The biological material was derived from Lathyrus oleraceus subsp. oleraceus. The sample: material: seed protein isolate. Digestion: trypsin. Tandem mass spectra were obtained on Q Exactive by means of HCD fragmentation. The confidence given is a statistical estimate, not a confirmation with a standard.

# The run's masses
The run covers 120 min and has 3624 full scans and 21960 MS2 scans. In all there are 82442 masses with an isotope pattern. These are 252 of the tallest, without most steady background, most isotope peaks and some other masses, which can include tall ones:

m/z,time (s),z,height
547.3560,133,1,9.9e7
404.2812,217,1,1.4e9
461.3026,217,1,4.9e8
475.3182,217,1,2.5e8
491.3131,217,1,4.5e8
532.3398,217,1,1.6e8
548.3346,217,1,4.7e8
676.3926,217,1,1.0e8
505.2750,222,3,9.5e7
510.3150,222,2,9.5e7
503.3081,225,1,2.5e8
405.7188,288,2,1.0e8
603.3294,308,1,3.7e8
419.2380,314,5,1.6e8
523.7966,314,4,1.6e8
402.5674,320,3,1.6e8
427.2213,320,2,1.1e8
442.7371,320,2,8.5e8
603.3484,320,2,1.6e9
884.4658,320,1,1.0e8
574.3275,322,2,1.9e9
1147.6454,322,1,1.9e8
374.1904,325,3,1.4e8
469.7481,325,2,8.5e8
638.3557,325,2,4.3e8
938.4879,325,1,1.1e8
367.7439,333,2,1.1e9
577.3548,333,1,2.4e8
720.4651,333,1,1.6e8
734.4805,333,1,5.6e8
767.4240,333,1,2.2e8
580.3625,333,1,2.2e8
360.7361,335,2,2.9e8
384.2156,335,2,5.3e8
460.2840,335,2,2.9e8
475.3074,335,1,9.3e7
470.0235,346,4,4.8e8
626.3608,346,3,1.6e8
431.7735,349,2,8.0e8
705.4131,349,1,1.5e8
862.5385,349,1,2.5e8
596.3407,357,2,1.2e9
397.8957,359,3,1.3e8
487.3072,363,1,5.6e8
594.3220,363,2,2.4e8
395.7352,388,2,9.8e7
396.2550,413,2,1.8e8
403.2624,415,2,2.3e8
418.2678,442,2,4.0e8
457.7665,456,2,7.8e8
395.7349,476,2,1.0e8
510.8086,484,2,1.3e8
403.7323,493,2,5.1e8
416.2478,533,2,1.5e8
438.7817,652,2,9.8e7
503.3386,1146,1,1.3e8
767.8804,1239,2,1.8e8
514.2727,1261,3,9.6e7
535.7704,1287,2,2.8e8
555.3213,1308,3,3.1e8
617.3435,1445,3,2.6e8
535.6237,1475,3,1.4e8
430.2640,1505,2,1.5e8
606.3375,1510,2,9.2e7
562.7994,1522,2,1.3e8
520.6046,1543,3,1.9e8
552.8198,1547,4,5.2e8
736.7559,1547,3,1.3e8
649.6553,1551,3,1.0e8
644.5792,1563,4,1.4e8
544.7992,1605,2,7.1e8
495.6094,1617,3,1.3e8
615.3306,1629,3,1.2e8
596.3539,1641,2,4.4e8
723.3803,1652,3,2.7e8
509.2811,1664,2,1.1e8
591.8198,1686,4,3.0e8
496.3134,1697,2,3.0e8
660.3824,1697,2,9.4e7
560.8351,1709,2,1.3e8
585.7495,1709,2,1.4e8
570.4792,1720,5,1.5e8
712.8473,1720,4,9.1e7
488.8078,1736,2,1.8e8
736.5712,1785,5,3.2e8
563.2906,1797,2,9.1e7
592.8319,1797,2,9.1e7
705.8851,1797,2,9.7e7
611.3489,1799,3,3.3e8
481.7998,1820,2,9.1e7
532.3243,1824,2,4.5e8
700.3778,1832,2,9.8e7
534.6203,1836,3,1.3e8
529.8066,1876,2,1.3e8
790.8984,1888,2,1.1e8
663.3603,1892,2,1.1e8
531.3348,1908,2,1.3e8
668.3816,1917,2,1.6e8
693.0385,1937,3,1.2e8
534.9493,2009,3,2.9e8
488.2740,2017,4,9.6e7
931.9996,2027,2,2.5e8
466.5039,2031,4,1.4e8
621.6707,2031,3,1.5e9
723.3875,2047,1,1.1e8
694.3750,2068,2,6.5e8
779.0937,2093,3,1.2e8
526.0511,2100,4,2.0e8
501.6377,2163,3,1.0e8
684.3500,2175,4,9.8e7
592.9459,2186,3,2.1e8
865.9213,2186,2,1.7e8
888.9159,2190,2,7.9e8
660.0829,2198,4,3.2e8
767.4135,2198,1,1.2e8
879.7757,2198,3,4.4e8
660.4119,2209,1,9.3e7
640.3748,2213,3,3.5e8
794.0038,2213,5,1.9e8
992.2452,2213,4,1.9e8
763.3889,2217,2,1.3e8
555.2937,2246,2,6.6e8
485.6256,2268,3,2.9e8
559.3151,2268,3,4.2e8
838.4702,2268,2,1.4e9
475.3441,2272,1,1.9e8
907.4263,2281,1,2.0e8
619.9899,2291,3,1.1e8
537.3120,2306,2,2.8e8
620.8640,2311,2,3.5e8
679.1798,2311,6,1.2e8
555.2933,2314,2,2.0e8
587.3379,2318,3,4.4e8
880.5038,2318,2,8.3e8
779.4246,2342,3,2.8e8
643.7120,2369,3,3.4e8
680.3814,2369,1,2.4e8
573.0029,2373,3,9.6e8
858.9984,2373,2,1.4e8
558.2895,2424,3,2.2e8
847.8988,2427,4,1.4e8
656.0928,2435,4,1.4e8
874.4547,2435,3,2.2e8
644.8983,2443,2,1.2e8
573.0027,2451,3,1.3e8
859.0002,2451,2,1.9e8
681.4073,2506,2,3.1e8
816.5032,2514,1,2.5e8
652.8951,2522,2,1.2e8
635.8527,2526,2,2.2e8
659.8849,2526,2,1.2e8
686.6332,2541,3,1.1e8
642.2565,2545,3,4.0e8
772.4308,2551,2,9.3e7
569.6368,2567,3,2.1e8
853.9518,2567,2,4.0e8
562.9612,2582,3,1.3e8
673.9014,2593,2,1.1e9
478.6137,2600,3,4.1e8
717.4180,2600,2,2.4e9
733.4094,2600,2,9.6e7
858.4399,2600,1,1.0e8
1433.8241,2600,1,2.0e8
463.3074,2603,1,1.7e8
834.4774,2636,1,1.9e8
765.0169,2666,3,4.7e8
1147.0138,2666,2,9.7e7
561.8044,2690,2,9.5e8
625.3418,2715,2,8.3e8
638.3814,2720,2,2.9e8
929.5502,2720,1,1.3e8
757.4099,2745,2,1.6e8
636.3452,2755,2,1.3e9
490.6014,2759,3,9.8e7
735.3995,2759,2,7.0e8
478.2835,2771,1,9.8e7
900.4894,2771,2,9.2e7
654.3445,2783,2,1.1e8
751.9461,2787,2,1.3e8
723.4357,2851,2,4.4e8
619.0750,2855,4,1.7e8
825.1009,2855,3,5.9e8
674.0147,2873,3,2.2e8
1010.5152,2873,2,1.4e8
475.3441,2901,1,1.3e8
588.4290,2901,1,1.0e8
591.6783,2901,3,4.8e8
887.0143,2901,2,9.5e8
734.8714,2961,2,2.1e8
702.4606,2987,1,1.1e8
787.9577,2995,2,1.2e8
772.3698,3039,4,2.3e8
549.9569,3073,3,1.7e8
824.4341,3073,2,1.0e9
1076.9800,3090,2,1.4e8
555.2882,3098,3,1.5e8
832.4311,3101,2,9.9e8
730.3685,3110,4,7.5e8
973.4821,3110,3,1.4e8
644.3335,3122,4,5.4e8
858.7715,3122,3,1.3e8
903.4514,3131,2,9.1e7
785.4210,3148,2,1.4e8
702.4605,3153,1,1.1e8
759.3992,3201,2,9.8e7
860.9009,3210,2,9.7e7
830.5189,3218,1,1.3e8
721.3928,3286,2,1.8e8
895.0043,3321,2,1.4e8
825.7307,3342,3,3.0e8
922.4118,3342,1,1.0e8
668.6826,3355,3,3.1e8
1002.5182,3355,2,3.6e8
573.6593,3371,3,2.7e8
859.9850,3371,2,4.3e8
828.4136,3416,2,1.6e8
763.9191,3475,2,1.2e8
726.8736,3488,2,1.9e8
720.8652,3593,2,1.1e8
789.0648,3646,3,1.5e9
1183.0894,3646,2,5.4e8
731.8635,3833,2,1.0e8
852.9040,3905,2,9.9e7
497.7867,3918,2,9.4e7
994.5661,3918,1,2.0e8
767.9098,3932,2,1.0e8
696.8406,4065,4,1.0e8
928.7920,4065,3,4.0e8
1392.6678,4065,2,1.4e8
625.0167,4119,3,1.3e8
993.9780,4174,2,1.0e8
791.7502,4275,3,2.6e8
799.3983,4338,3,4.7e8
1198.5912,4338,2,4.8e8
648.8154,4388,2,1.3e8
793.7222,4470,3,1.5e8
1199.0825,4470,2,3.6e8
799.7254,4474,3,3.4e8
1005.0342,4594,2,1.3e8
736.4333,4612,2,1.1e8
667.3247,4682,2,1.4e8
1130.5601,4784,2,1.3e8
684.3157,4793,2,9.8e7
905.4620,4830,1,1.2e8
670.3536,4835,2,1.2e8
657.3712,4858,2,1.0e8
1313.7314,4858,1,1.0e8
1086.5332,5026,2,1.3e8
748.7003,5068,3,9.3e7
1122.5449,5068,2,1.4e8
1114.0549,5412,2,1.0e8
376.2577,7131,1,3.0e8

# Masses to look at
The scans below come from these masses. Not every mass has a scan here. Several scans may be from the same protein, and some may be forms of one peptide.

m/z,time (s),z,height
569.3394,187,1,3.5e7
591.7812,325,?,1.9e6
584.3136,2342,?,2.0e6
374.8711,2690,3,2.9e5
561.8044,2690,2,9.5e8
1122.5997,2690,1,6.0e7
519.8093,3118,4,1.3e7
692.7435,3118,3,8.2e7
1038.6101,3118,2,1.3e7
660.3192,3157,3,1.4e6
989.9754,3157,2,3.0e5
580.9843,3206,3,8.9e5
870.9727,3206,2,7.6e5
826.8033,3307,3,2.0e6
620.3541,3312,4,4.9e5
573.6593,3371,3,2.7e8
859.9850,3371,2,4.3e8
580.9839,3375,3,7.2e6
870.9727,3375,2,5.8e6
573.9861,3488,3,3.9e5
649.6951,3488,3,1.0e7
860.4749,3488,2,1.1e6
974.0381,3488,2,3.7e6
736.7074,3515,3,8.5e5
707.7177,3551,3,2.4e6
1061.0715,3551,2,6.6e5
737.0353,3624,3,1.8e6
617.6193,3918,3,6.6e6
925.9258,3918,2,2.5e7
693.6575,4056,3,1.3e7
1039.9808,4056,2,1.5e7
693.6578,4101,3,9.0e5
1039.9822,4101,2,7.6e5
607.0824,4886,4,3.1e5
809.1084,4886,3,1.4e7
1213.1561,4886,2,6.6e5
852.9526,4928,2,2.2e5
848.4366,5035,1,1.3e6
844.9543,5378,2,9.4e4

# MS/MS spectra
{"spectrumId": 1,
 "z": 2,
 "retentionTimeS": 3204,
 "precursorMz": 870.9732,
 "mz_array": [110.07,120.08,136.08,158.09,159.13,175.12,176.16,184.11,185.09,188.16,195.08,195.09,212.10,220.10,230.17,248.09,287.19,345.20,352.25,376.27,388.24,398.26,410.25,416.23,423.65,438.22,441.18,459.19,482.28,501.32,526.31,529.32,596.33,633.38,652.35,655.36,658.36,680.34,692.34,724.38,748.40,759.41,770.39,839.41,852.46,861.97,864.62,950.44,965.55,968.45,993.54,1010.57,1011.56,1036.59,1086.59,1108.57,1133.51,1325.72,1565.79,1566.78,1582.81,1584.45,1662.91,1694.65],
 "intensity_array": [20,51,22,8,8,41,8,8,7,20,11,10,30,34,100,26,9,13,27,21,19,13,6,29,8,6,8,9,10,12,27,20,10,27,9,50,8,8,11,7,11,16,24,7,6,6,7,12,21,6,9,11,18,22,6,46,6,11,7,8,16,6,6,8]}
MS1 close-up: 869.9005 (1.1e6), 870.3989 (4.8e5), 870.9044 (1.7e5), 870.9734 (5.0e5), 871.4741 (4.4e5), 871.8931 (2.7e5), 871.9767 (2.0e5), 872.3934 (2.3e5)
Possible identities:
1) (+229.16)-GELETVLDEQK(+229.16) with a sodium ion in place of a proton (+21.982 Da) (unlocalised) 90%
From: p54 protein (p54, O49927)
Identified fragments:
230.17 tag ion
287.19 b(1)+
376.27 y(1)+
388.24 a(2)+
416.23 b(2)+
501.32 a(3)+
529.32 b(3)+
633.38 y(3)+
658.36 b(4)+
759.41 b(5)+
770.39 y(4)+
861.97 precursor-H2O++
1108.57 b(8)+
1325.72 y(9)+

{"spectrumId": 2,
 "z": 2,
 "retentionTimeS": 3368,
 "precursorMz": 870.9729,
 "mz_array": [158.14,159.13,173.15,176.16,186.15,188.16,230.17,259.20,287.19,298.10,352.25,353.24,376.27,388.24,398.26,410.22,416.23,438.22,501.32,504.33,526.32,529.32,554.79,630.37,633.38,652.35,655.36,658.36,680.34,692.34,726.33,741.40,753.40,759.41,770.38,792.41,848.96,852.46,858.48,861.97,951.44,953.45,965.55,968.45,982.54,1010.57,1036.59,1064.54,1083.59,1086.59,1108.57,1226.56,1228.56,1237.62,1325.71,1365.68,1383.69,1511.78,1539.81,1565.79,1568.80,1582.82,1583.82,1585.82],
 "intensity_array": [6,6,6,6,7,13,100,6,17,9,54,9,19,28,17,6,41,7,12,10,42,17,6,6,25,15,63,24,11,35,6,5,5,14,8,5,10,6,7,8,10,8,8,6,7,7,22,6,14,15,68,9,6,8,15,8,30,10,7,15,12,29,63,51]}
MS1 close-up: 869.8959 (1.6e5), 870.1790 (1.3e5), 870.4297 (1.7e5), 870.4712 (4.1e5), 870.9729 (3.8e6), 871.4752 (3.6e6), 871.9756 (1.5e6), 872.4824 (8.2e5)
Same precursor as scan 1, but 3 min later. The peaks in common include that scan's b(3)+, b(4)+, b(5)+, b(8)+, y(1)+, y(3)+, y(4)+ and y(9)+.
Possible identities:
1) (+229.16)-GELETVLDEQK(+229.16) and a sodium ion in place of a proton (+21.982 Da), position not fixed by the fragments 90%
From: p54 protein (p54, O49927)
Identified fragments:
230.17 tag ion
259.20 a(1)+
287.19 b(1)+
376.27 y(1)+
388.24 a(2)+
416.23 b(2)+
501.32 a(3)+
504.33 y(2)+
529.32 b(3)+
630.37 a(4)+
633.38 y(3)+
658.36 b(4)+
741.40 b(5)-H2O+
759.41 b(5)+
770.38 y(4)+
858.48 b(6)+
861.97 precursor-H2O++
982.54 y(6)+
1083.59 y(7)+
1108.57 b(8)+
1237.62 b(9)+
1325.71 y(9)+
1365.68 b(10)+

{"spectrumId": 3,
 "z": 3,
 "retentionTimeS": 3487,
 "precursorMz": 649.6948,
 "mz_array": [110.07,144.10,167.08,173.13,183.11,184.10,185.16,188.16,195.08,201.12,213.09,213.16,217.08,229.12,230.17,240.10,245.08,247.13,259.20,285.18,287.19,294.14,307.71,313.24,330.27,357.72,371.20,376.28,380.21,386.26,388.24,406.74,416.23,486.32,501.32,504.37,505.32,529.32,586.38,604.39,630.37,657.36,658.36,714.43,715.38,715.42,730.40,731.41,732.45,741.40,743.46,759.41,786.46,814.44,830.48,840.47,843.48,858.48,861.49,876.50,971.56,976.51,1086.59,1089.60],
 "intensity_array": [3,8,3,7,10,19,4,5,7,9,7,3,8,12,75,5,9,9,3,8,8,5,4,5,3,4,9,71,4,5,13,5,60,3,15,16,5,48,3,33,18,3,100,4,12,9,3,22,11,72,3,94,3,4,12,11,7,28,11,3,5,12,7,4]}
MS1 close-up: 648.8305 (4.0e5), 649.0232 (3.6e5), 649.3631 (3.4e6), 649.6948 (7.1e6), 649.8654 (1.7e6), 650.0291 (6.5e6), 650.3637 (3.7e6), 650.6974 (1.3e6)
Relative to scan 1, this peptide measures about 206.13 Da heavier. Recurring here: scan 1's b(1)+, b(2)+, b(3)+, b(4)+, b(5)+ and y(1)+. Moved by the same mass: that scan's y(4)+ to 976.51 (y(5)+ here).
Possible identities:
1) (+229.16)-GELETVLDEQK(+100.02)K(+229.16) 90%
From: p54 protein (p54, O49927)
Identified fragments:
173.13 internal TV-CO
183.11 internal TV-H2O
185.16 internal VL-CO
201.12 internal TV
213.16 internal VL
217.08 internal DE-CO
229.12 internal LD
230.17 tag ion
245.08 internal DE
259.20 a(1)+
287.19 b(1)+
376.28 y(1)+
388.24 a(2)+
416.23 b(2)+
501.32 a(3)+
529.32 b(3)+
586.38 y(2)-H2O+
604.39 y(2)+
630.37 a(4)+
658.36 b(4)+
714.43 y(3)-H2O+
715.42 y(3)-NH3+
731.41 a(5)+
732.45 y(3)+
741.40 b(5)-H2O+
759.41 b(5)+
830.48 a(6)+
840.47 b(6)-H2O+
843.48 y(4)-H2O+
858.48 b(6)+
861.49 y(4)+
971.56 b(7)+
976.51 y(5)+
1086.59 b(8)+
1089.60 y(6)+

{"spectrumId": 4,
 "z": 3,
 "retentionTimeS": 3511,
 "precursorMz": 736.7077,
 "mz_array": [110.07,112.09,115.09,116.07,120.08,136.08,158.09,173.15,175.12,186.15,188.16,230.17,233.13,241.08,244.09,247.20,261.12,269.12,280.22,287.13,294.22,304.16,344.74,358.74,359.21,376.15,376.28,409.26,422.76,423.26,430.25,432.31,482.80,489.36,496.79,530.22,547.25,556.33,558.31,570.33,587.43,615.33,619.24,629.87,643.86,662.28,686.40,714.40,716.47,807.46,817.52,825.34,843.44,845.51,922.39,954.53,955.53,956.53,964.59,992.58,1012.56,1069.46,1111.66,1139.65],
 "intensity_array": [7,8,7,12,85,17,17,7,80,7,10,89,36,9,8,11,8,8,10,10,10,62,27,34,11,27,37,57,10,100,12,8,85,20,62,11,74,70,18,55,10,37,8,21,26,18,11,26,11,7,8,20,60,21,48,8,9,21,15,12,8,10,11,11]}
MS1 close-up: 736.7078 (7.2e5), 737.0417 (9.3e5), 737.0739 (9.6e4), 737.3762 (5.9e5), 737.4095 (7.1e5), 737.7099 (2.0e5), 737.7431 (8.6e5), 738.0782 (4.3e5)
Possible identities:
1) (+229.16)-K(+229.16)EEFFFPYDNEER 99%
From: p54 protein (p54, O49927)
Identified fragments:
112.09 immonium R-NH3
120.08 immonium F
136.08 immonium Y
158.09 y(1)-NH3+
175.12 y(1)+
230.17 tag ion
233.13 internal PY-CO
244.09 internal NE
261.12 internal PY
287.13 y(2)-NH3+
294.22 b(1)++
304.16 y(2)+
358.74 b(2)++
376.15 internal PYD
423.26 b(3)++
496.79 b(4)++
530.22 y(4)-NH3+
547.25 y(4)+
570.33 b(5)++
587.43 b(1)+
619.24 internal PYDNE
643.86 b(6)++
662.28 y(5)+
716.47 b(2)+
817.52 a(3)+
825.34 y(6)+
845.51 b(3)+
922.39 y(7)+
964.59 a(4)+
992.58 b(4)+
1069.46 y(8)+
1111.66 a(5)+
1139.65 b(5)+

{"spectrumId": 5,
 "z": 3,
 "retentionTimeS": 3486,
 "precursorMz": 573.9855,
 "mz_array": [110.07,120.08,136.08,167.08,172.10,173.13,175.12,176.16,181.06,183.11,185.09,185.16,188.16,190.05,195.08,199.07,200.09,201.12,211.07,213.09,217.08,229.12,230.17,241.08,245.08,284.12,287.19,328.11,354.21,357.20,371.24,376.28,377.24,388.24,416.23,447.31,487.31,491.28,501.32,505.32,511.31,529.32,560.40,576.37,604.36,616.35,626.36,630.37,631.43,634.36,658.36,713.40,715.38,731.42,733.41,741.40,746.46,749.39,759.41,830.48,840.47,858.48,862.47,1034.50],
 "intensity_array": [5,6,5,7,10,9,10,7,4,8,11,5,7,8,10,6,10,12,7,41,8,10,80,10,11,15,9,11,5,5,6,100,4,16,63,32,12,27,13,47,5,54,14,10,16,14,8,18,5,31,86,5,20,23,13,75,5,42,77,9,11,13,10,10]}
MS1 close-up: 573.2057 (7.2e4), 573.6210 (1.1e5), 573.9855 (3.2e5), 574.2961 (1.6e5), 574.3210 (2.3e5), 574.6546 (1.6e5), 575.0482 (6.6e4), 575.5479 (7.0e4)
Compared with scan 2, this peptide measures about 21.00 Da lighter. Shared peaks include scan 2's b(1)+, b(2)+, b(3)+, b(4)+, b(5)+, b(6)+ and y(1)+. Moved by the same mass: that scan's y(4)+ to 749.39.
Possible identities:
1) (+229.16)-GELETVLDEQ(+0.98)K(+229.16) 99%
From: p54 protein (p54, O49927)
Identified fragments:
173.13 internal TV-CO
183.11 internal TV-H2O
201.12 internal TV
217.08 internal DE-CO
229.12 internal LD
230.17 tag ion
245.08 internal DE
287.19 b(1)+
376.28 y(1)+
388.24 a(2)+
416.23 b(2)+
487.31 y(2)-H2O+
501.32 a(3)+
505.32 y(2)+
511.31 b(3)-H2O+
529.32 b(3)+
616.35 y(3)-H2O+
630.37 a(4)+
634.36 y(3)+
658.36 b(4)+
731.42 a(5)+
741.40 b(5)-H2O+
749.39 y(4)+
759.41 b(5)+
830.48 a(6)+
840.47 b(6)-H2O+
858.48 b(6)+
862.47 y(5)+

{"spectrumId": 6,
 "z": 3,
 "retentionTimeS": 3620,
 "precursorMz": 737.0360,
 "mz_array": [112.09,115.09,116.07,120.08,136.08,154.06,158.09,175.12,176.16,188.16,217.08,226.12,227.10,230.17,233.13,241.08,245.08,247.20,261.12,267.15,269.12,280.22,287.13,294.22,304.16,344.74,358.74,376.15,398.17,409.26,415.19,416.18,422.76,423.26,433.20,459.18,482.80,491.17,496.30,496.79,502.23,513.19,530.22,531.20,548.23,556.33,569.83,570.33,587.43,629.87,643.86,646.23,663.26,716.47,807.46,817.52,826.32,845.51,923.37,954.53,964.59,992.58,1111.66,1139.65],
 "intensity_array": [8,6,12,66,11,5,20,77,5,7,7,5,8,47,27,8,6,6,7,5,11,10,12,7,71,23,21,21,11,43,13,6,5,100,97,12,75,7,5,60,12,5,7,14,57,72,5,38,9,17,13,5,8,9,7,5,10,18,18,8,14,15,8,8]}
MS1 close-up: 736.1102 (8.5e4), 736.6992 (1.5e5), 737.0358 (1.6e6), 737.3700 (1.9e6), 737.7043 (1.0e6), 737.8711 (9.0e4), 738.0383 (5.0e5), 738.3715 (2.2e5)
Relative to scan 4, the neutral mass is about 0.98 Da heavier. Recurring here: scan 4's b(3)++, b(4)+, b(4)++, b(5)+, b(5)++, b(6)++, y(1)+ and y(2)+. Moved by the same mass: scan 4's y(4)+ to 548.23, y(5)+ to 663.26, y(6)+ to 826.32, y(7)+ to 923.37.
Possible identities:
1) (+229.16)-K(+229.16)EEFFFPYDN(+0.98)EER 99%
From: p54 protein (p54, O49927)
Identified fragments:
112.09 immonium R-NH3
120.08 immonium F
136.08 immonium Y
158.09 y(1)-NH3+
175.12 y(1)+
217.08 internal N(+0.98)E-CO
230.17 tag ion
233.13 internal PY-CO
245.08 internal N(+0.98)E
261.12 internal PY
287.13 y(2)-NH3+
294.22 b(1)++
304.16 y(2)+
358.74 b(2)++
376.15 internal PYD
415.19 y(3)-H2O+
416.18 y(3)-NH3+
423.26 b(3)++
433.20 y(3)+
491.17 internal PYDN(+0.98)
496.79 b(4)++
530.22 y(4)-H2O+
531.20 y(4)-NH3+
548.23 y(4)+
570.33 b(5)++
587.43 b(1)+
643.86 b(6)++
646.23 y(5)-NH3+
663.26 y(5)+
716.47 b(2)+
817.52 a(3)+
826.32 y(6)+
845.51 b(3)+
923.37 y(7)+
964.59 a(4)+
992.58 b(4)+
1111.66 a(5)+
1139.65 b(5)+

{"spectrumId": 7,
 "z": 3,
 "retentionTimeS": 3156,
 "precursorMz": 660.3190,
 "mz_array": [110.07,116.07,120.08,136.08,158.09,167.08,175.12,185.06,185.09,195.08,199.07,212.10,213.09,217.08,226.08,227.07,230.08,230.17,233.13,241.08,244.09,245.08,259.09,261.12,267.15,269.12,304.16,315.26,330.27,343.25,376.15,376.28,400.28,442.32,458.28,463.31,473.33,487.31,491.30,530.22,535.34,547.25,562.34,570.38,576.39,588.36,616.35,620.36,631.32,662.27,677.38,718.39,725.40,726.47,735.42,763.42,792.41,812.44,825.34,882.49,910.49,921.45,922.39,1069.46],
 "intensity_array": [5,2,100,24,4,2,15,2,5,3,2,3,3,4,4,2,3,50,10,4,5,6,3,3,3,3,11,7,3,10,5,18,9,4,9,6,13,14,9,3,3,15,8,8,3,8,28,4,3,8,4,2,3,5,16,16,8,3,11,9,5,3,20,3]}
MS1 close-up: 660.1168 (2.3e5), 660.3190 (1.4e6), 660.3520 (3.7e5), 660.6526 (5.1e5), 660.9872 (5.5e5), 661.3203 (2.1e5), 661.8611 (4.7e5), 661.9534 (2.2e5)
Relative to scan 4, this peptide measures about 229.17 Da lighter. Shared peaks include scan 4's y(1)+, y(2)+, y(4)+, y(5)+, y(6)+, y(7)+ and y(8)+. Shifted by that mass: scan 4's b(2)+ to 487.31, b(3)+ to 616.35, b(4)+ to 763.42, b(5)+ to 910.49.
Possible identities:
1) K(+229.16)EEFFFPYDNEER 95%
From: p54 protein (p54, O49927)
Identified fragments:
120.08 immonium F
136.08 immonium Y
158.09 y(1)-NH3+
175.12 y(1)+
226.08 internal NE-H2O
230.08 internal DN
230.17 tag ion
233.13 internal PY-CO
241.08 internal EE-H2O
244.09 internal NE
259.09 internal EE
261.12 internal PY
304.16 y(2)+
330.27 a(1)+
376.15 internal PYD
487.31 b(2)+
530.22 y(4)-NH3+
547.25 y(4)+
588.36 a(3)+
616.35 b(3)+
662.27 y(5)+
735.42 a(4)+
763.42 b(4)+
825.34 y(6)+
882.49 a(5)+
910.49 b(5)+
922.39 y(7)+
1069.46 y(8)+

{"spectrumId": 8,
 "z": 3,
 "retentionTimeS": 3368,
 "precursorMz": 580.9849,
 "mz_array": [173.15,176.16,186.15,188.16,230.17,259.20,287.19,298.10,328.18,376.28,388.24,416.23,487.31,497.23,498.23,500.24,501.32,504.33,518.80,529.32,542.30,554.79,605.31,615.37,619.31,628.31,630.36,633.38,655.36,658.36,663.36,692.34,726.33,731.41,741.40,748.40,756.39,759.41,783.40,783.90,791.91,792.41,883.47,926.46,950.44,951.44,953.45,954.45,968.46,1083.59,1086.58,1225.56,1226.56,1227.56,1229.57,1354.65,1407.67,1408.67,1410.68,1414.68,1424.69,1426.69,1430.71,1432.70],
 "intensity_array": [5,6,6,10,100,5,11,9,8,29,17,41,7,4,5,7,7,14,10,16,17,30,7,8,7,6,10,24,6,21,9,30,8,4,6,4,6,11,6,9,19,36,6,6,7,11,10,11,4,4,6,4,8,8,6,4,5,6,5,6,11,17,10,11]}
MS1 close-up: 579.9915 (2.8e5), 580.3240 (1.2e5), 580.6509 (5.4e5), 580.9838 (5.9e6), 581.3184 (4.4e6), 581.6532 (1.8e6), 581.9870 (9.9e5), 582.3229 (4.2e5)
Same neutral mass as scan 1, at another charge, but 3 min later. A modification may sit on another residue here, which would move the fragments between the two sites. The peaks in common include scan 1's b(1)+, b(2)+, b(3)+, b(4)+, b(5)+ and y(1)+.
Possible identities:
1) (+229.16)-GELETVLDEQK(+229.16) with a sodium ion in place of a proton (+21.982 Da); the site is not settled 90%
From: p54 protein (p54, O49927)
Identified fragments:
230.17 tag ion
259.20 a(1)+
287.19 b(1)+
328.18 y(3)++
376.28 y(1)+
388.24 a(2)+
416.23 b(2)+
487.31 y(2)-NH3+
501.32 a(3)+
504.33 y(2)+
529.32 b(3)+
542.30 y(7)++
630.36 a(4)+
655.36 y(3)+
658.36 b(4)+
663.36 y(9)++
731.41 a(5)+
741.40 b(5)-H2O+
759.41 b(5)+
883.47 y(5)+
1083.59 y(7)+
1086.58 b(8)+

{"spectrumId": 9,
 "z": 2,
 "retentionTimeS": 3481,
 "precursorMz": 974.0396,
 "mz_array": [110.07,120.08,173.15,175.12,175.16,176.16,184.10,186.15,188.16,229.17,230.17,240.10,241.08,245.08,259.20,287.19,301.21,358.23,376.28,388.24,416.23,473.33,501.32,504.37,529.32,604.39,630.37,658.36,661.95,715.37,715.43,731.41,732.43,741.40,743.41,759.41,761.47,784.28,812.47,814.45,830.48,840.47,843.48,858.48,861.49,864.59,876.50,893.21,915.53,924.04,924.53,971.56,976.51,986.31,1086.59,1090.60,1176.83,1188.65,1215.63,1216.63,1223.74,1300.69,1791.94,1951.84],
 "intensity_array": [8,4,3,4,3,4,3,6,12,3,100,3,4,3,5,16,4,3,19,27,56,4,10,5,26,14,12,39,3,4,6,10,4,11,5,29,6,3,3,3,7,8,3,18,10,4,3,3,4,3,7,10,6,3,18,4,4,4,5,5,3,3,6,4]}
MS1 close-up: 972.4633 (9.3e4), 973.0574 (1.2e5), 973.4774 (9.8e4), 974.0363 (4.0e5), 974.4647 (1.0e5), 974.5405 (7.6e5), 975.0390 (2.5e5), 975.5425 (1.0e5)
Same neutral mass as scan 3, in a different charge state and at about the same time. Shared peaks include scan 3's b(5)+, b(6)+, b(7)+, b(8)+, y(1)+, y(2)+, y(4)+ and y(5)+.
Possible identities:
1) (+229.16)-GELETVLDEQK(+100.02)K(+229.16) 90%
From: p54 protein (p54, O49927)
Identified fragments:
230.17 tag ion
245.08 internal DE
259.20 a(1)+
287.19 b(1)+
376.28 y(1)+
388.24 a(2)+
416.23 b(2)+
501.32 a(3)+
529.32 b(3)+
604.39 y(2)+
630.37 a(4)+
658.36 b(4)+
731.41 a(5)+
741.40 b(5)-H2O+
759.41 b(5)+
830.48 a(6)+
840.47 b(6)-H2O+
843.48 y(4)-H2O+
858.48 b(6)+
861.49 y(4)+
971.56 b(7)+
976.51 y(5)+
1086.59 b(8)+
1215.63 b(9)+
1216.63 b(9)+ isotope

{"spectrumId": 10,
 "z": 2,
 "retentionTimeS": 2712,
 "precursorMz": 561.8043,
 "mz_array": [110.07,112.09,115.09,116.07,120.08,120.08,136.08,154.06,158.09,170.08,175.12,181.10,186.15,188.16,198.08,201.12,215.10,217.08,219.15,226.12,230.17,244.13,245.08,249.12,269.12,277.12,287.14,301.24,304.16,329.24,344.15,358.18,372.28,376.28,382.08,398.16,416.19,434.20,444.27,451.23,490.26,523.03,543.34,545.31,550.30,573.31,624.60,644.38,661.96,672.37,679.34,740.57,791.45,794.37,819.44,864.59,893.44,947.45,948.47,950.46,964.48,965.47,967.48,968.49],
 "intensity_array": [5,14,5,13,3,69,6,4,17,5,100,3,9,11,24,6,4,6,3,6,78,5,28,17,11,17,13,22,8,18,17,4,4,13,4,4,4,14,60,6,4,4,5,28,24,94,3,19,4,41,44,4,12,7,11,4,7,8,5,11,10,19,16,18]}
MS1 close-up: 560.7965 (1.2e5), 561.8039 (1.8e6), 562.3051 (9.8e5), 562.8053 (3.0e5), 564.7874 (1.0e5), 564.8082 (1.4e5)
Possible identities:
1) (+229.16)-VDEVFER 99%
From: p54 protein (p54, O49927)
Identified fragments:
112.09 immonium R-NH3
120.08 immonium F
158.09 y(1)-NH3+
175.12 y(1)+
217.08 internal DE-CO
230.17 tag ion
245.08 internal DE
249.12 internal FE-CO
277.12 internal FE
287.14 y(2)-NH3+
301.24 a(1)+
304.16 y(2)+
329.24 b(1)+
344.15 internal DEV
434.20 y(3)-NH3+
444.27 b(2)+
451.23 y(3)+
545.31 a(3)+
550.30 y(4)+
573.31 b(3)+
644.38 a(4)+
672.37 b(4)+
679.34 y(5)+
791.45 a(5)+
794.37 y(6)+
819.44 b(5)+

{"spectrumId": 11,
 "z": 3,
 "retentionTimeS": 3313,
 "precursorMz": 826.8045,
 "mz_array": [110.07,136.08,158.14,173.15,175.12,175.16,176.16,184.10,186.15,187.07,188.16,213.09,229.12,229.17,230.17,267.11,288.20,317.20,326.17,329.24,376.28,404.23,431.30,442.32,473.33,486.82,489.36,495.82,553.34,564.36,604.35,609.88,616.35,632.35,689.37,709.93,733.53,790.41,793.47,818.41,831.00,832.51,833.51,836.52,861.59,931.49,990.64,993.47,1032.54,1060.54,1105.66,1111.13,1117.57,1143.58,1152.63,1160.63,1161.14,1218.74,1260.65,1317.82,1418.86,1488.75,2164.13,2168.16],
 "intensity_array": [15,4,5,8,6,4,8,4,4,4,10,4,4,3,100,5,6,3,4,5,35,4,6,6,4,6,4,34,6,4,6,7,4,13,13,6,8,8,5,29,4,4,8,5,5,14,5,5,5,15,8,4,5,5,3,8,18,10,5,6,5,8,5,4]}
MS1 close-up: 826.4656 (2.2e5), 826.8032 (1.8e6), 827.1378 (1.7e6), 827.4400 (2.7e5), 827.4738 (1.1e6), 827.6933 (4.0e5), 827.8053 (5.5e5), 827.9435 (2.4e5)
Possible identities:
1) (+229.16)-SSK(+100.02)GELETVLDEQK(+229.16)K(+229.16) 90%
From: p54 protein (p54, O49927)
Identified fragments:
187.07 internal GE
229.12 internal LD
230.17 tag ion
317.20 b(1)+
376.28 y(1)+
404.23 b(2)+
431.30 y(3)++
486.82 y(4)-H2O++
495.82 y(4)++
553.34 y(5)++
604.35 a(3)+
609.88 y(6)++
632.35 b(3)+
689.37 b(4)+
709.93 y(8)++
733.53 y(2)+
790.41 a(5)+
818.41 b(5)+
831.00 y(10)++
861.59 y(3)+
931.49 b(6)+
990.64 y(4)+
1032.54 a(7)+
1060.54 b(7)+
1105.66 y(5)+
1143.58 b(8)-H2O+
1218.74 y(6)+
1260.65 b(9)+
1317.82 y(7)+
1418.86 y(8)+
1488.75 b(11)+

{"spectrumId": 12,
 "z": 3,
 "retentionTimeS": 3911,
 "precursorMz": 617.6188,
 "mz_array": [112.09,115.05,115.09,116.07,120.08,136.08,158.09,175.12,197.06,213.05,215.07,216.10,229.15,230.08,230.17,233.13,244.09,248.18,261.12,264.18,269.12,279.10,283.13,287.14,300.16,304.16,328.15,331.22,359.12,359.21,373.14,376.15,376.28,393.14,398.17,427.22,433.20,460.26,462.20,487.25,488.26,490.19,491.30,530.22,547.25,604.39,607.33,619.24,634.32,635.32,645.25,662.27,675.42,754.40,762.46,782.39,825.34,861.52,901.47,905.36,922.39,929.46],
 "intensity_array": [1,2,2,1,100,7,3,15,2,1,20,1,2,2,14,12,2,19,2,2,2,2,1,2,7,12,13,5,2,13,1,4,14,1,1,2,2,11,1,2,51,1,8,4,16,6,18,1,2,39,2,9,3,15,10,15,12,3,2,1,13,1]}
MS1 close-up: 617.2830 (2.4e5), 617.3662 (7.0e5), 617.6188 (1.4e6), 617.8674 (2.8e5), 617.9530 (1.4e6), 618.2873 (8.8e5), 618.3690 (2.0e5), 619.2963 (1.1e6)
Relative to scan 7, this peptide measures about 128.10 Da lighter. Shared peaks include that scan's y(1)+, y(2)+, y(4)+, y(5)+, y(6)+ and y(7)+. Moved by the same mass: that scan's b(2)+ to 359.21 (b(1)+ here), b(3)+ to 488.26 (b(2)+ here), b(4)+ to 635.32 (b(3)+ here), b(5)+ to 782.39 (b(4)+ here).
Possible identities:
1) (+229.16)-EEFFFPYDNEER 99%
From: p54 protein (p54, O49927)
Identified fragments:
112.09 immonium R-NH3
120.08 immonium F
136.08 immonium Y
158.09 y(1)-NH3+
175.12 y(1)+
216.10 internal NE-CO
230.08 internal DN
230.17 tag ion
233.13 internal PY-CO
244.09 internal NE
261.12 internal PY
279.10 internal YD
287.14 y(2)-NH3+
304.16 y(2)+
331.22 a(1)+
359.12 internal DNE
359.21 b(1)+
373.14 internal NEE
376.15 internal PYD
393.14 internal YDN
433.20 y(3)+
460.26 a(2)+
488.26 b(2)+
490.19 internal PYDN
530.22 y(4)-NH3+
547.25 y(4)+
607.33 a(3)+
619.24 internal PYDNE
635.32 b(3)+
645.25 y(5)-NH3+
662.27 y(5)+
754.40 a(4)+
782.39 b(4)+
825.34 y(6)+
901.47 a(5)+
905.36 y(7)-NH3+
922.39 y(7)+
929.46 b(5)+

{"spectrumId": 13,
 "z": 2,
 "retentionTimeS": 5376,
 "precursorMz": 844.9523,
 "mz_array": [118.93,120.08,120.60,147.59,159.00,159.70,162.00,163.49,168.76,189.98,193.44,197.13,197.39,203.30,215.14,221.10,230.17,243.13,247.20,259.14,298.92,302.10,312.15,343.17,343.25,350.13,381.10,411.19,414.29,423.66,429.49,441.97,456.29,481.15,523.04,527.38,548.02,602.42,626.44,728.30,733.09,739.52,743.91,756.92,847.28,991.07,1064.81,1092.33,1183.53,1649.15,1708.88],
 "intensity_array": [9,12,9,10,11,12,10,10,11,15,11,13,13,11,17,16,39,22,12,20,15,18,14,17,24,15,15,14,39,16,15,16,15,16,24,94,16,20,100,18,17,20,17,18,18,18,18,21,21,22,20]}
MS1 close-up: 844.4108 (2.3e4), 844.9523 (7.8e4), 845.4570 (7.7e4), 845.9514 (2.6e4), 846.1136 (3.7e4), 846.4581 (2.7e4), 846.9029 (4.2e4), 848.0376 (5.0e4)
Possible identities:
1) (+229.16)-IALVIDGEGELEMA 99%
From: p54 protein (p54, O49927)
Identified fragments:
221.10 y(2)+
230.17 tag ion
302.10 internal DGE
343.25 b(1)+
414.29 b(2)+
527.38 b(3)+
626.44 b(4)+
739.52 b(5)+

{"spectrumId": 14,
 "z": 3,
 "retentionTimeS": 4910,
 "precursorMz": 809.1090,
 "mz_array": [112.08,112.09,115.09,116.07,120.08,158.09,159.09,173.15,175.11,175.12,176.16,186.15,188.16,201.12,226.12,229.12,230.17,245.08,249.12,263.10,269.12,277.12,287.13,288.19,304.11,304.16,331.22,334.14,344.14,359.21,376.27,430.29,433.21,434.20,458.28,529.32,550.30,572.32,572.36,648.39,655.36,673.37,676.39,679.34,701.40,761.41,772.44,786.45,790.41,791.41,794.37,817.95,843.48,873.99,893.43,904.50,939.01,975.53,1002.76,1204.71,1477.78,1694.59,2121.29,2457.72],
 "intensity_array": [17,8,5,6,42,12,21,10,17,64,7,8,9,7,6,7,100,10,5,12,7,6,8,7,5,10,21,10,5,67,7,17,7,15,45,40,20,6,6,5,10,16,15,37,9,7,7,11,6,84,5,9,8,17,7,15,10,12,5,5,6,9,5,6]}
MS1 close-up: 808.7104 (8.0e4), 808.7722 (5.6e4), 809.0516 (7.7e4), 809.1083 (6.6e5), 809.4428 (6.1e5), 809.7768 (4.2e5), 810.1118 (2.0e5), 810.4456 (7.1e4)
Against scan 10, this peptide measures about 1302.71 Da heavier. The peaks in common include that scan's y(1)+, y(2)+, y(4)+, y(5)+ and y(6)+.
Possible identities:
1) (+229.16)-EVAFDIAAEK(+229.16)VDEVFER 99%
From: p54 protein (p54, O49927)
Identified fragments:
112.09 immonium R-NH3
120.08 immonium F
158.09 y(1)-NH3+
175.12 y(1)+
201.12 internal DI-CO
226.12 y(3)++
229.12 internal DI
230.17 tag ion
245.08 internal DE
249.12 internal FE-CO
263.10 internal FD
277.12 internal FE
287.13 y(2)-NH3+
304.16 y(2)+
331.22 a(1)+
334.14 internal AFD
344.14 internal VDE
359.21 b(1)+
430.29 a(2)+
433.21 internal VAFD
434.20 y(3)-NH3+
458.28 b(2)+
529.32 b(3)+
550.30 y(4)+
572.36 internal K(+229.16)VD
648.39 a(4)+
676.39 b(4)+
679.34 y(5)+
701.40 internal EK(+229.16)VD
761.41 y(11)++
791.41 b(5)+
794.37 y(6)+
817.95 y(12)++
873.99 b(12)++
893.43 y(7)+
904.50 b(6)+
975.53 b(7)+

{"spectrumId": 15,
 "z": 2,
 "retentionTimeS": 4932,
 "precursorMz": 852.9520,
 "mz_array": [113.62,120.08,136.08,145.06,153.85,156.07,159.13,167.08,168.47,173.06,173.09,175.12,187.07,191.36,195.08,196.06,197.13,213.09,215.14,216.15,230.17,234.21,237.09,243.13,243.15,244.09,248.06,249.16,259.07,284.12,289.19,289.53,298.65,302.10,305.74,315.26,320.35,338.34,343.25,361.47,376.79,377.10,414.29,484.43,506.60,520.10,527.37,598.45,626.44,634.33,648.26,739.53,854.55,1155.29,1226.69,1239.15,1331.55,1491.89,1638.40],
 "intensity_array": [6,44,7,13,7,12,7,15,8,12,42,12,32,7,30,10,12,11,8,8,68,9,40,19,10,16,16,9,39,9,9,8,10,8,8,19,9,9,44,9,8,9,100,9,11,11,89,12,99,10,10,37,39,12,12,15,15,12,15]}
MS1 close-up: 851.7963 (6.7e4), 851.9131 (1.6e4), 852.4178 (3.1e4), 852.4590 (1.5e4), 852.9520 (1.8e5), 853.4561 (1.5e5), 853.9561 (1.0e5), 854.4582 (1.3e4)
Compared with scan 13, the neutral mass is about 16.00 Da heavier. The peaks in common include scan 13's b(1)+, b(2)+, b(3)+, b(4)+ and b(5)+. Shifted by that mass: scan 13's y(2)+ to 237.09.
Possible identities:
1) (+229.16)-IALVIDGEGELEM(+15.99)A 99%
From: p54 protein (p54, O49927)
Identified fragments:
173.09 y(2)-CH4SO+
230.17 tag ion
237.09 y(2)+
244.09 internal GEG
302.10 internal DGE
315.26 a(1)+
343.25 b(1)+
414.29 b(2)+
527.37 b(3)+
598.45 a(4)+
626.44 b(4)+
739.53 b(5)+
854.55 b(6)+
1226.69 b(10)+

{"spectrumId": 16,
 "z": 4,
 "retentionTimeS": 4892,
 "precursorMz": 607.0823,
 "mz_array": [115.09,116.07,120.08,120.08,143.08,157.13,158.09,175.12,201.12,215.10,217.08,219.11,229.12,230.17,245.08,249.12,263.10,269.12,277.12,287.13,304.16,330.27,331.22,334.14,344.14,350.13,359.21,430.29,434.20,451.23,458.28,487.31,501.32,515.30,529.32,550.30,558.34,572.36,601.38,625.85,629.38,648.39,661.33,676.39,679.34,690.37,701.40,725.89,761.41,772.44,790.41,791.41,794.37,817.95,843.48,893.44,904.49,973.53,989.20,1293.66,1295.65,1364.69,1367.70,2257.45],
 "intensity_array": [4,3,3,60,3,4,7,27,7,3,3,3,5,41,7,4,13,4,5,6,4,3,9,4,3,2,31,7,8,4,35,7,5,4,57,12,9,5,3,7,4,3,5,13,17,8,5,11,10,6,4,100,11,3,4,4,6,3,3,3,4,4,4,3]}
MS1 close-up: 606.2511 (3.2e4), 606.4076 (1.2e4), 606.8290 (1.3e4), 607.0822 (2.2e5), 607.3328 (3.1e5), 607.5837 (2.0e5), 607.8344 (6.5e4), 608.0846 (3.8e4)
The same neutral mass as scan 14, in a different charge state and at about the same time. The peaks in common include scan 14's y(1)+, y(2)+, y(4)+, y(5)+, y(6)+, y(7)+, y(11)++ and y(12)++.
Possible identities:
1) (+229.16)-EVAFDIAAEK(+229.16)VDEVFER 99%
From: p54 protein (p54, O49927)
Identified fragments:
115.09 internal AA-CO
120.08 immonium F
143.08 internal AA
158.09 y(1)-NH3+
175.12 y(1)+
201.12 internal DI-CO
215.10 internal VD
217.08 internal DE-CO
219.11 internal AF
229.12 internal DI
230.17 tag ion
245.08 internal DE
249.12 internal FE-CO
263.10 internal FD
277.12 internal FE
287.13 y(2)-NH3+
304.16 y(2)+
331.22 a(1)+
334.14 internal AFD
344.14 internal VDE
359.21 b(1)+
430.29 a(2)+
434.20 y(3)-NH3+
451.23 y(3)+
458.28 b(2)+
487.31 internal EK(+229.16)
501.32 a(3)+
529.32 b(3)+
550.30 y(4)+
558.34 internal AEK(+229.16)
572.36 internal K(+229.16)VD
625.85 y(8)++
629.38 internal AAEK(+229.16)
648.39 a(4)+
661.33 y(5)-H2O+
676.39 b(4)+
679.34 y(5)+
690.37 y(9)++
701.40 internal EK(+229.16)VD
725.89 y(10)++
761.41 y(11)++
791.41 b(5)+
794.37 y(6)+
817.95 y(12)++
893.44 y(7)+
904.49 b(6)+

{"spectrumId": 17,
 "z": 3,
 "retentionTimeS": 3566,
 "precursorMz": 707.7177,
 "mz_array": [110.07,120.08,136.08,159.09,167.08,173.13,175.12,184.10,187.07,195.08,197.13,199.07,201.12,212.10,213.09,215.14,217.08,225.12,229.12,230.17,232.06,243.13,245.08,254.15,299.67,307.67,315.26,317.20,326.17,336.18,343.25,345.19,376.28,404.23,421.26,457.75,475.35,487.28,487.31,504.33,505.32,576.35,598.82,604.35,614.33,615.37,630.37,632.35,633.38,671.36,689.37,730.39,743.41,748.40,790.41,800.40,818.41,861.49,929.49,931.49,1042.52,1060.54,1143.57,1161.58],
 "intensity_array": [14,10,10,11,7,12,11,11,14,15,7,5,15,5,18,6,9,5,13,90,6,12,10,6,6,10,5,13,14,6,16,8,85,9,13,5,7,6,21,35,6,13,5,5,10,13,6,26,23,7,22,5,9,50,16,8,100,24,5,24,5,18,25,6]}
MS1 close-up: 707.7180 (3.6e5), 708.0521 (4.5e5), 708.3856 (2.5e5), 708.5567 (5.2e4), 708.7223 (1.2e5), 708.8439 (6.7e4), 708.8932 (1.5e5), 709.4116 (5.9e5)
Against scan 11, the neutral mass is about 357.26 Da lighter. Recurring here: that scan's b(1)+, b(2)+, b(3)+, b(4)+, b(5)+, b(6)+, b(7)+ and y(1)+. Shifted by that mass: scan 11's y(3)+ to 504.33 (y(2)+ here), y(4)+ to 633.38 (y(3)+ here), y(5)+ to 748.40 (y(4)+ here), y(6)+ to 861.49 (y(5)+ here).
Possible identities:
1) (+229.16)-SSK(+100.02)GELETVLDEQK(+229.16) 90%
From: p54 protein (p54, O49927)
Identified fragments:
173.13 internal TV-CO
187.07 internal GE
201.12 internal TV
215.14 internal EL-CO
217.08 internal DE-CO
225.12 internal EL-H2O
229.12 internal LD
230.17 tag ion
243.13 internal EL
245.08 internal DE
307.67 b(3)-H2O++
317.20 b(1)+
336.18 b(4)-H2O++
345.19 b(4)++
376.28 y(1)+
404.23 b(2)+
487.31 y(2)-NH3+
504.33 y(2)+
604.35 a(3)+
614.33 b(3)-H2O+
615.37 y(3)-H2O+
632.35 b(3)+
633.38 y(3)+
671.36 b(4)-H2O+
689.37 b(4)+
730.39 y(4)-H2O+
748.40 y(4)+
790.41 a(5)+
800.40 b(5)-H2O+
818.41 b(5)+
861.49 y(5)+
931.49 b(6)+
1042.52 b(7)-H2O+
1060.54 b(7)+
1143.57 b(8)-H2O+
1161.58 b(8)+

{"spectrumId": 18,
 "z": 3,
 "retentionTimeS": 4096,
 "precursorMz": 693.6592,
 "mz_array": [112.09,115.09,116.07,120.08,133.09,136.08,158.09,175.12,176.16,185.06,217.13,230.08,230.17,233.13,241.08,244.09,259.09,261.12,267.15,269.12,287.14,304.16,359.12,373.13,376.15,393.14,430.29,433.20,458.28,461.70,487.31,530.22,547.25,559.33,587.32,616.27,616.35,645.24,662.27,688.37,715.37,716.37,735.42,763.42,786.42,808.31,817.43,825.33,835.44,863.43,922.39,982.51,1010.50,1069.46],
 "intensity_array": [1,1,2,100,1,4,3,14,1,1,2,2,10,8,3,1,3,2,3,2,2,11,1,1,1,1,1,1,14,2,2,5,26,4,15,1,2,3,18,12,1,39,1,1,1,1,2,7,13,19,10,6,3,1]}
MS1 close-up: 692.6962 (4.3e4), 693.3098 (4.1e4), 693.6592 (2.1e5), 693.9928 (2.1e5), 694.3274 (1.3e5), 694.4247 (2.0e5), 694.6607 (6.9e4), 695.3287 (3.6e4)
Against scan 7, this peptide measures about 100.02 Da heavier. Shared peaks include that scan's y(1)+, y(2)+, y(4)+, y(5)+, y(6)+, y(7)+ and y(8)+. Moved by the same mass: that scan's b(2)+ to 587.32, b(3)+ to 716.37, b(4)+ to 863.43, b(5)+ to 1010.50.
Possible identities:
1) (+229.16)-K(+100.02)EEFFFPYDNEER 90%
From: p54 protein (p54, O49927)
Identified fragments:
112.09 immonium R-NH3
120.08 immonium F
136.08 immonium Y
158.09 y(1)-NH3+
175.12 y(1)+
230.08 internal DN
230.17 tag ion
233.13 internal PY-CO
241.08 internal EE-H2O
244.09 internal NE
259.09 internal EE
261.12 internal PY
287.14 y(2)-NH3+
304.16 y(2)+
359.12 internal DNE
373.13 internal NEE
376.15 internal PYD
393.14 internal YDN
430.29 a(1)+
433.20 y(3)+
458.28 b(1)+
461.70 y(7)++
530.22 y(4)-NH3+
547.25 y(4)+
559.33 a(2)+
587.32 b(2)+
645.24 y(5)-NH3+
662.27 y(5)+
688.37 a(3)+
716.37 b(3)+
808.31 y(6)-NH3+
825.33 y(6)+
835.44 a(4)+
863.43 b(4)+
922.39 y(7)+
982.51 a(5)+
1010.50 b(5)+
1069.46 y(8)+

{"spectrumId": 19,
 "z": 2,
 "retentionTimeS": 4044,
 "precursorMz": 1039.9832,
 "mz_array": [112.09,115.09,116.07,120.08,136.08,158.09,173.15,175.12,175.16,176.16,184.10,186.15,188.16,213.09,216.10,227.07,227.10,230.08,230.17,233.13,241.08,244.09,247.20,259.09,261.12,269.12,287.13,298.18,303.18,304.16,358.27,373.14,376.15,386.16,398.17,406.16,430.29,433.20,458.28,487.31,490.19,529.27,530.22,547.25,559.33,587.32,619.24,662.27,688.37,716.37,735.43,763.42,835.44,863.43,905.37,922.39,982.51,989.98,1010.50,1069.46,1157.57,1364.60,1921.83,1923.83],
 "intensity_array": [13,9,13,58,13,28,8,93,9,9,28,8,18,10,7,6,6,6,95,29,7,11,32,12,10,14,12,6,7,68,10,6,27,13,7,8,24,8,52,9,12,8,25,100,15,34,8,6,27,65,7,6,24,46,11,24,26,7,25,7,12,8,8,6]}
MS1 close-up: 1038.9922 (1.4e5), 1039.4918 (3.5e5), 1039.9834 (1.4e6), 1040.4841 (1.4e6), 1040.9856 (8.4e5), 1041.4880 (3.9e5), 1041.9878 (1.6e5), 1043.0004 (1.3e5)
Same neutral mass as scan 18, at another charge. The peaks in common include scan 18's b(5)+, y(1)+, y(2)+, y(3)+, y(4)+, y(5)+, y(7)+ and y(8)+.
Possible identities:
1) (+229.16)-K(+100.02)EEFFFPYDNEER 90%
From: p54 protein (p54, O49927)
Identified fragments:
112.09 immonium R-NH3
120.08 immonium F
136.08 immonium Y
158.09 y(1)-NH3+
175.12 y(1)+
216.10 internal NE-CO
230.08 internal DN
230.17 tag ion
233.13 internal PY-CO
241.08 internal EE-H2O
244.09 internal NE
259.09 internal EE
261.12 internal PY
287.13 y(2)-NH3+
304.16 y(2)+
373.14 internal NEE
376.15 internal PYD
406.16 internal EEF
430.29 a(1)+
433.20 y(3)+
458.28 b(1)+
490.19 internal PYDN
530.22 y(4)-NH3+
547.25 y(4)+
559.33 a(2)+
587.32 b(2)+
619.24 internal PYDNE
662.27 y(5)+
688.37 a(3)+
716.37 b(3)+
835.44 a(4)+
863.43 b(4)+
905.37 y(7)-NH3+
922.39 y(7)+
982.51 a(5)+
1010.50 b(5)+
1069.46 y(8)+
1157.57 b(6)+

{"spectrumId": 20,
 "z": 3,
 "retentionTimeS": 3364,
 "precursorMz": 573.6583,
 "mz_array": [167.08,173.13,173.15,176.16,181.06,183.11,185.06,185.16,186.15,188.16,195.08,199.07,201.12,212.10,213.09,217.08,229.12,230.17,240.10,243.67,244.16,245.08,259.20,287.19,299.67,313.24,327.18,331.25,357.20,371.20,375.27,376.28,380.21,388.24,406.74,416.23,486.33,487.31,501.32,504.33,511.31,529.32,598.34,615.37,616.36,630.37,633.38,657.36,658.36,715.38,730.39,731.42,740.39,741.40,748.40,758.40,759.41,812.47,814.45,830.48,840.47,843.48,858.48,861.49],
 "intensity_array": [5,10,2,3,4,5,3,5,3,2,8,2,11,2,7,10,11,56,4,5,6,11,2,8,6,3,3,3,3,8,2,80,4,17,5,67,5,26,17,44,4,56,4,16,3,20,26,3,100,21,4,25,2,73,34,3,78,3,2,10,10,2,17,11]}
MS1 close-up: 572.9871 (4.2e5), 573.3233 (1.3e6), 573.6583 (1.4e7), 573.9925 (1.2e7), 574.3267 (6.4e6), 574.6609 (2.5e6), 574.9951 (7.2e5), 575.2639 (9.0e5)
Relative to scan 5, the neutral mass is about 0.98 Da lighter. Recurring here: scan 5's b(1)+, b(2)+, b(3)+, b(4)+, b(5)+, b(6)+ and y(1)+. Shifted by that mass: that scan's y(2)+ to 504.33, y(3)+ to 633.38, y(4)+ to 748.40, y(5)+ to 861.49.
Possible identities:
1) (+229.16)-GELETVLDEQK(+229.16) 99%
From: p54 protein (p54, O49927)
Identified fragments:
173.13 internal TV-CO
183.11 internal TV-H2O
201.12 internal TV
217.08 internal DE-CO
229.12 internal LD
230.17 tag ion
244.16 y(2)-NH3++
245.08 internal DE
259.20 a(1)+
287.19 b(1)+
376.28 y(1)+
388.24 a(2)+
416.23 b(2)+
486.33 y(2)-H2O+
487.31 y(2)-NH3+
501.32 a(3)+
504.33 y(2)+
511.31 b(3)-H2O+
529.32 b(3)+
615.37 y(3)-H2O+
630.37 a(4)+
633.38 y(3)+
658.36 b(4)+
730.39 y(4)-H2O+
731.42 a(5)+
741.40 b(5)-H2O+
748.40 y(4)+
759.41 b(5)+
830.48 a(6)+
840.47 b(6)-H2O+
843.48 y(5)-H2O+
858.48 b(6)+
861.49 y(5)+

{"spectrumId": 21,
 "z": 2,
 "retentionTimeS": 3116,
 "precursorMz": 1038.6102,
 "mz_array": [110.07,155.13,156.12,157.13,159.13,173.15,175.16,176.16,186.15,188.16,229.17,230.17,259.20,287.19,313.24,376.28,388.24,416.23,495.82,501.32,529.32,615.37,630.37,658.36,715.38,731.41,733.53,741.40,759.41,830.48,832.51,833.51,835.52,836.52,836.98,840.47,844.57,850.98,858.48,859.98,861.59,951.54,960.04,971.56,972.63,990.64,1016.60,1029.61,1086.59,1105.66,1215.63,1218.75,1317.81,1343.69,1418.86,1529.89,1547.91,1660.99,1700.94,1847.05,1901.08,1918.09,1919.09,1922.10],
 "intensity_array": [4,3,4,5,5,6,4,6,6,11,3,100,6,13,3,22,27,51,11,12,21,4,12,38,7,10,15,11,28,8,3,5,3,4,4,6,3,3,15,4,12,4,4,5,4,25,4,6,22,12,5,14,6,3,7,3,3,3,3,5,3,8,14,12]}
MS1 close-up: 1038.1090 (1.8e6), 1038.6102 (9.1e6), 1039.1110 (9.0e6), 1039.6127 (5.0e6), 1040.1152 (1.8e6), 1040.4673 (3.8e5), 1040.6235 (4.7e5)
Compared with scan 9, the neutral mass is about 129.14 Da heavier. Recurring here: scan 9's b(3)+, b(4)+, b(5)+, b(6)+, b(7)+, b(8)+, b(9)+ and y(1)+. Moved by the same mass: scan 9's y(2)+ to 733.53, y(4)+ to 990.64, y(5)+ to 1105.66.
Possible identities:
1) (+229.16)-GELETVLDEQK(+229.16)K(+229.16) 99%
From: p54 protein (p54, O49927)
Identified fragments:
230.17 tag ion
259.20 a(1)+
287.19 b(1)+
376.28 y(1)+
388.24 a(2)+
416.23 b(2)+
501.32 a(3)+
529.32 b(3)+
615.37 internal EQK(+229.16)
630.37 a(4)+
658.36 b(4)+
731.41 a(5)+
733.53 y(2)+
741.40 b(5)-H2O+
759.41 b(5)+
830.48 a(6)+
840.47 b(6)-H2O+
844.57 y(3)-NH3+
850.98 b(11)++
858.48 b(6)+
861.59 y(3)+
971.56 b(7)+
972.63 y(4)-H2O+
990.64 y(4)+
1029.61 precursor-H2O++
1086.59 b(8)+
1105.66 y(5)+
1215.63 b(9)+
1218.75 y(6)+
1317.81 y(7)+
1343.69 b(10)+
1418.86 y(8)+
1529.89 y(9)-H2O+
1547.91 y(9)+
1660.99 y(10)+
1700.94 b(11)+

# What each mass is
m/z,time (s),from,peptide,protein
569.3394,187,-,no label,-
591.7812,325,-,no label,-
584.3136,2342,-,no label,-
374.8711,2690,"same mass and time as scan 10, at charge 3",(+229.16)-VDEVFER,p54
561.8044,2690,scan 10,(+229.16)-VDEVFER,p54
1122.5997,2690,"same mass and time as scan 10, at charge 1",(+229.16)-VDEVFER,p54
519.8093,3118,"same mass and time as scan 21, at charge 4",(+229.16)-GELETVLDEQK(+229.16)K(+229.16),p54
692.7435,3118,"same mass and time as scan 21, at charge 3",(+229.16)-GELETVLDEQK(+229.16)K(+229.16),p54
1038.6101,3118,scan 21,(+229.16)-GELETVLDEQK(+229.16)K(+229.16),p54
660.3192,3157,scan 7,K(+229.16)EEFFFPYDNEER,p54
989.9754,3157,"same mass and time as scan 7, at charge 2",K(+229.16)EEFFFPYDNEER,p54
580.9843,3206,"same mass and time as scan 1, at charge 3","(+229.16)-GELETVLDEQK(+229.16), carrying a sodium ion in place of a proton (+21.982 Da) at an undetermined site",p54
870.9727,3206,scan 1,"(+229.16)-GELETVLDEQK(+229.16), carrying a sodium ion in place of a proton (+21.982 Da) at an undetermined site",p54
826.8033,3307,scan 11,(+229.16)-SSK(+100.02)GELETVLDEQK(+229.16)K(+229.16),p54
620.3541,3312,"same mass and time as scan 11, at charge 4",(+229.16)-SSK(+100.02)GELETVLDEQK(+229.16)K(+229.16),p54
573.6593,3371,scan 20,(+229.16)-GELETVLDEQK(+229.16),p54
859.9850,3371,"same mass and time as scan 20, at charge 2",(+229.16)-GELETVLDEQK(+229.16),p54
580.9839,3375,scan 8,"(+229.16)-GELETVLDEQK(+229.16), carrying a sodium ion in place of a proton (+21.982 Da) at an undetermined site",p54
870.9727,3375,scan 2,(+229.16)-GELETVLDEQK(+229.16) with a sodium ion in place of a proton (+21.982 Da); the site is not settled,p54
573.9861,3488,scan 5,(+229.16)-GELETVLDEQ(+0.98)K(+229.16),p54
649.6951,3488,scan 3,(+229.16)-GELETVLDEQK(+100.02)K(+229.16),p54
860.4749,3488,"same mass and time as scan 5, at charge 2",(+229.16)-GELETVLDEQ(+0.98)K(+229.16),p54
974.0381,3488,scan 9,(+229.16)-GELETVLDEQK(+100.02)K(+229.16),p54
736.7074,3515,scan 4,(+229.16)-K(+229.16)EEFFFPYDNEER,p54
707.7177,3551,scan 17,(+229.16)-SSK(+100.02)GELETVLDEQK(+229.16),p54
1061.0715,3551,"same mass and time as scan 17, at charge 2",(+229.16)-SSK(+100.02)GELETVLDEQK(+229.16),p54
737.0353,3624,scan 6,(+229.16)-K(+229.16)EEFFFPYDN(+0.98)EER,p54
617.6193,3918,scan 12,(+229.16)-EEFFFPYDNEER,p54
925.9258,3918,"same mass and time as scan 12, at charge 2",(+229.16)-EEFFFPYDNEER,p54
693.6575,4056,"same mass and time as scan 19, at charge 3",(+229.16)-K(+100.02)EEFFFPYDNEER,p54
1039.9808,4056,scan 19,(+229.16)-K(+100.02)EEFFFPYDNEER,p54
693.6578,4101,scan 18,(+229.16)-K(+100.02)EEFFFPYDNEER,p54
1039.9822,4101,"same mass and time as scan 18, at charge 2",(+229.16)-K(+100.02)EEFFFPYDNEER,p54
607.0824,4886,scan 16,(+229.16)-EVAFDIAAEK(+229.16)VDEVFER,p54
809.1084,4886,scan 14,(+229.16)-EVAFDIAAEK(+229.16)VDEVFER,p54
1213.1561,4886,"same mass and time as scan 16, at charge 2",(+229.16)-EVAFDIAAEK(+229.16)VDEVFER,p54
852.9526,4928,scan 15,(+229.16)-IALVIDGEGELEM(+15.99)A,p54
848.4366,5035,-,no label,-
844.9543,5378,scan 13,(+229.16)-IALVIDGEGELEMA,p54

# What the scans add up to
- Scans 1, 2, 3, 4, 5, 6, 7, 8, 9, 10, 11, 12, 13, 14, 15, 16, 17, 18, 19, 20 and 21: 9 peptides of p54 protein (p54, O49927). These scans cover residues 246-260, 348-361 and 445-474 of its 483 residues.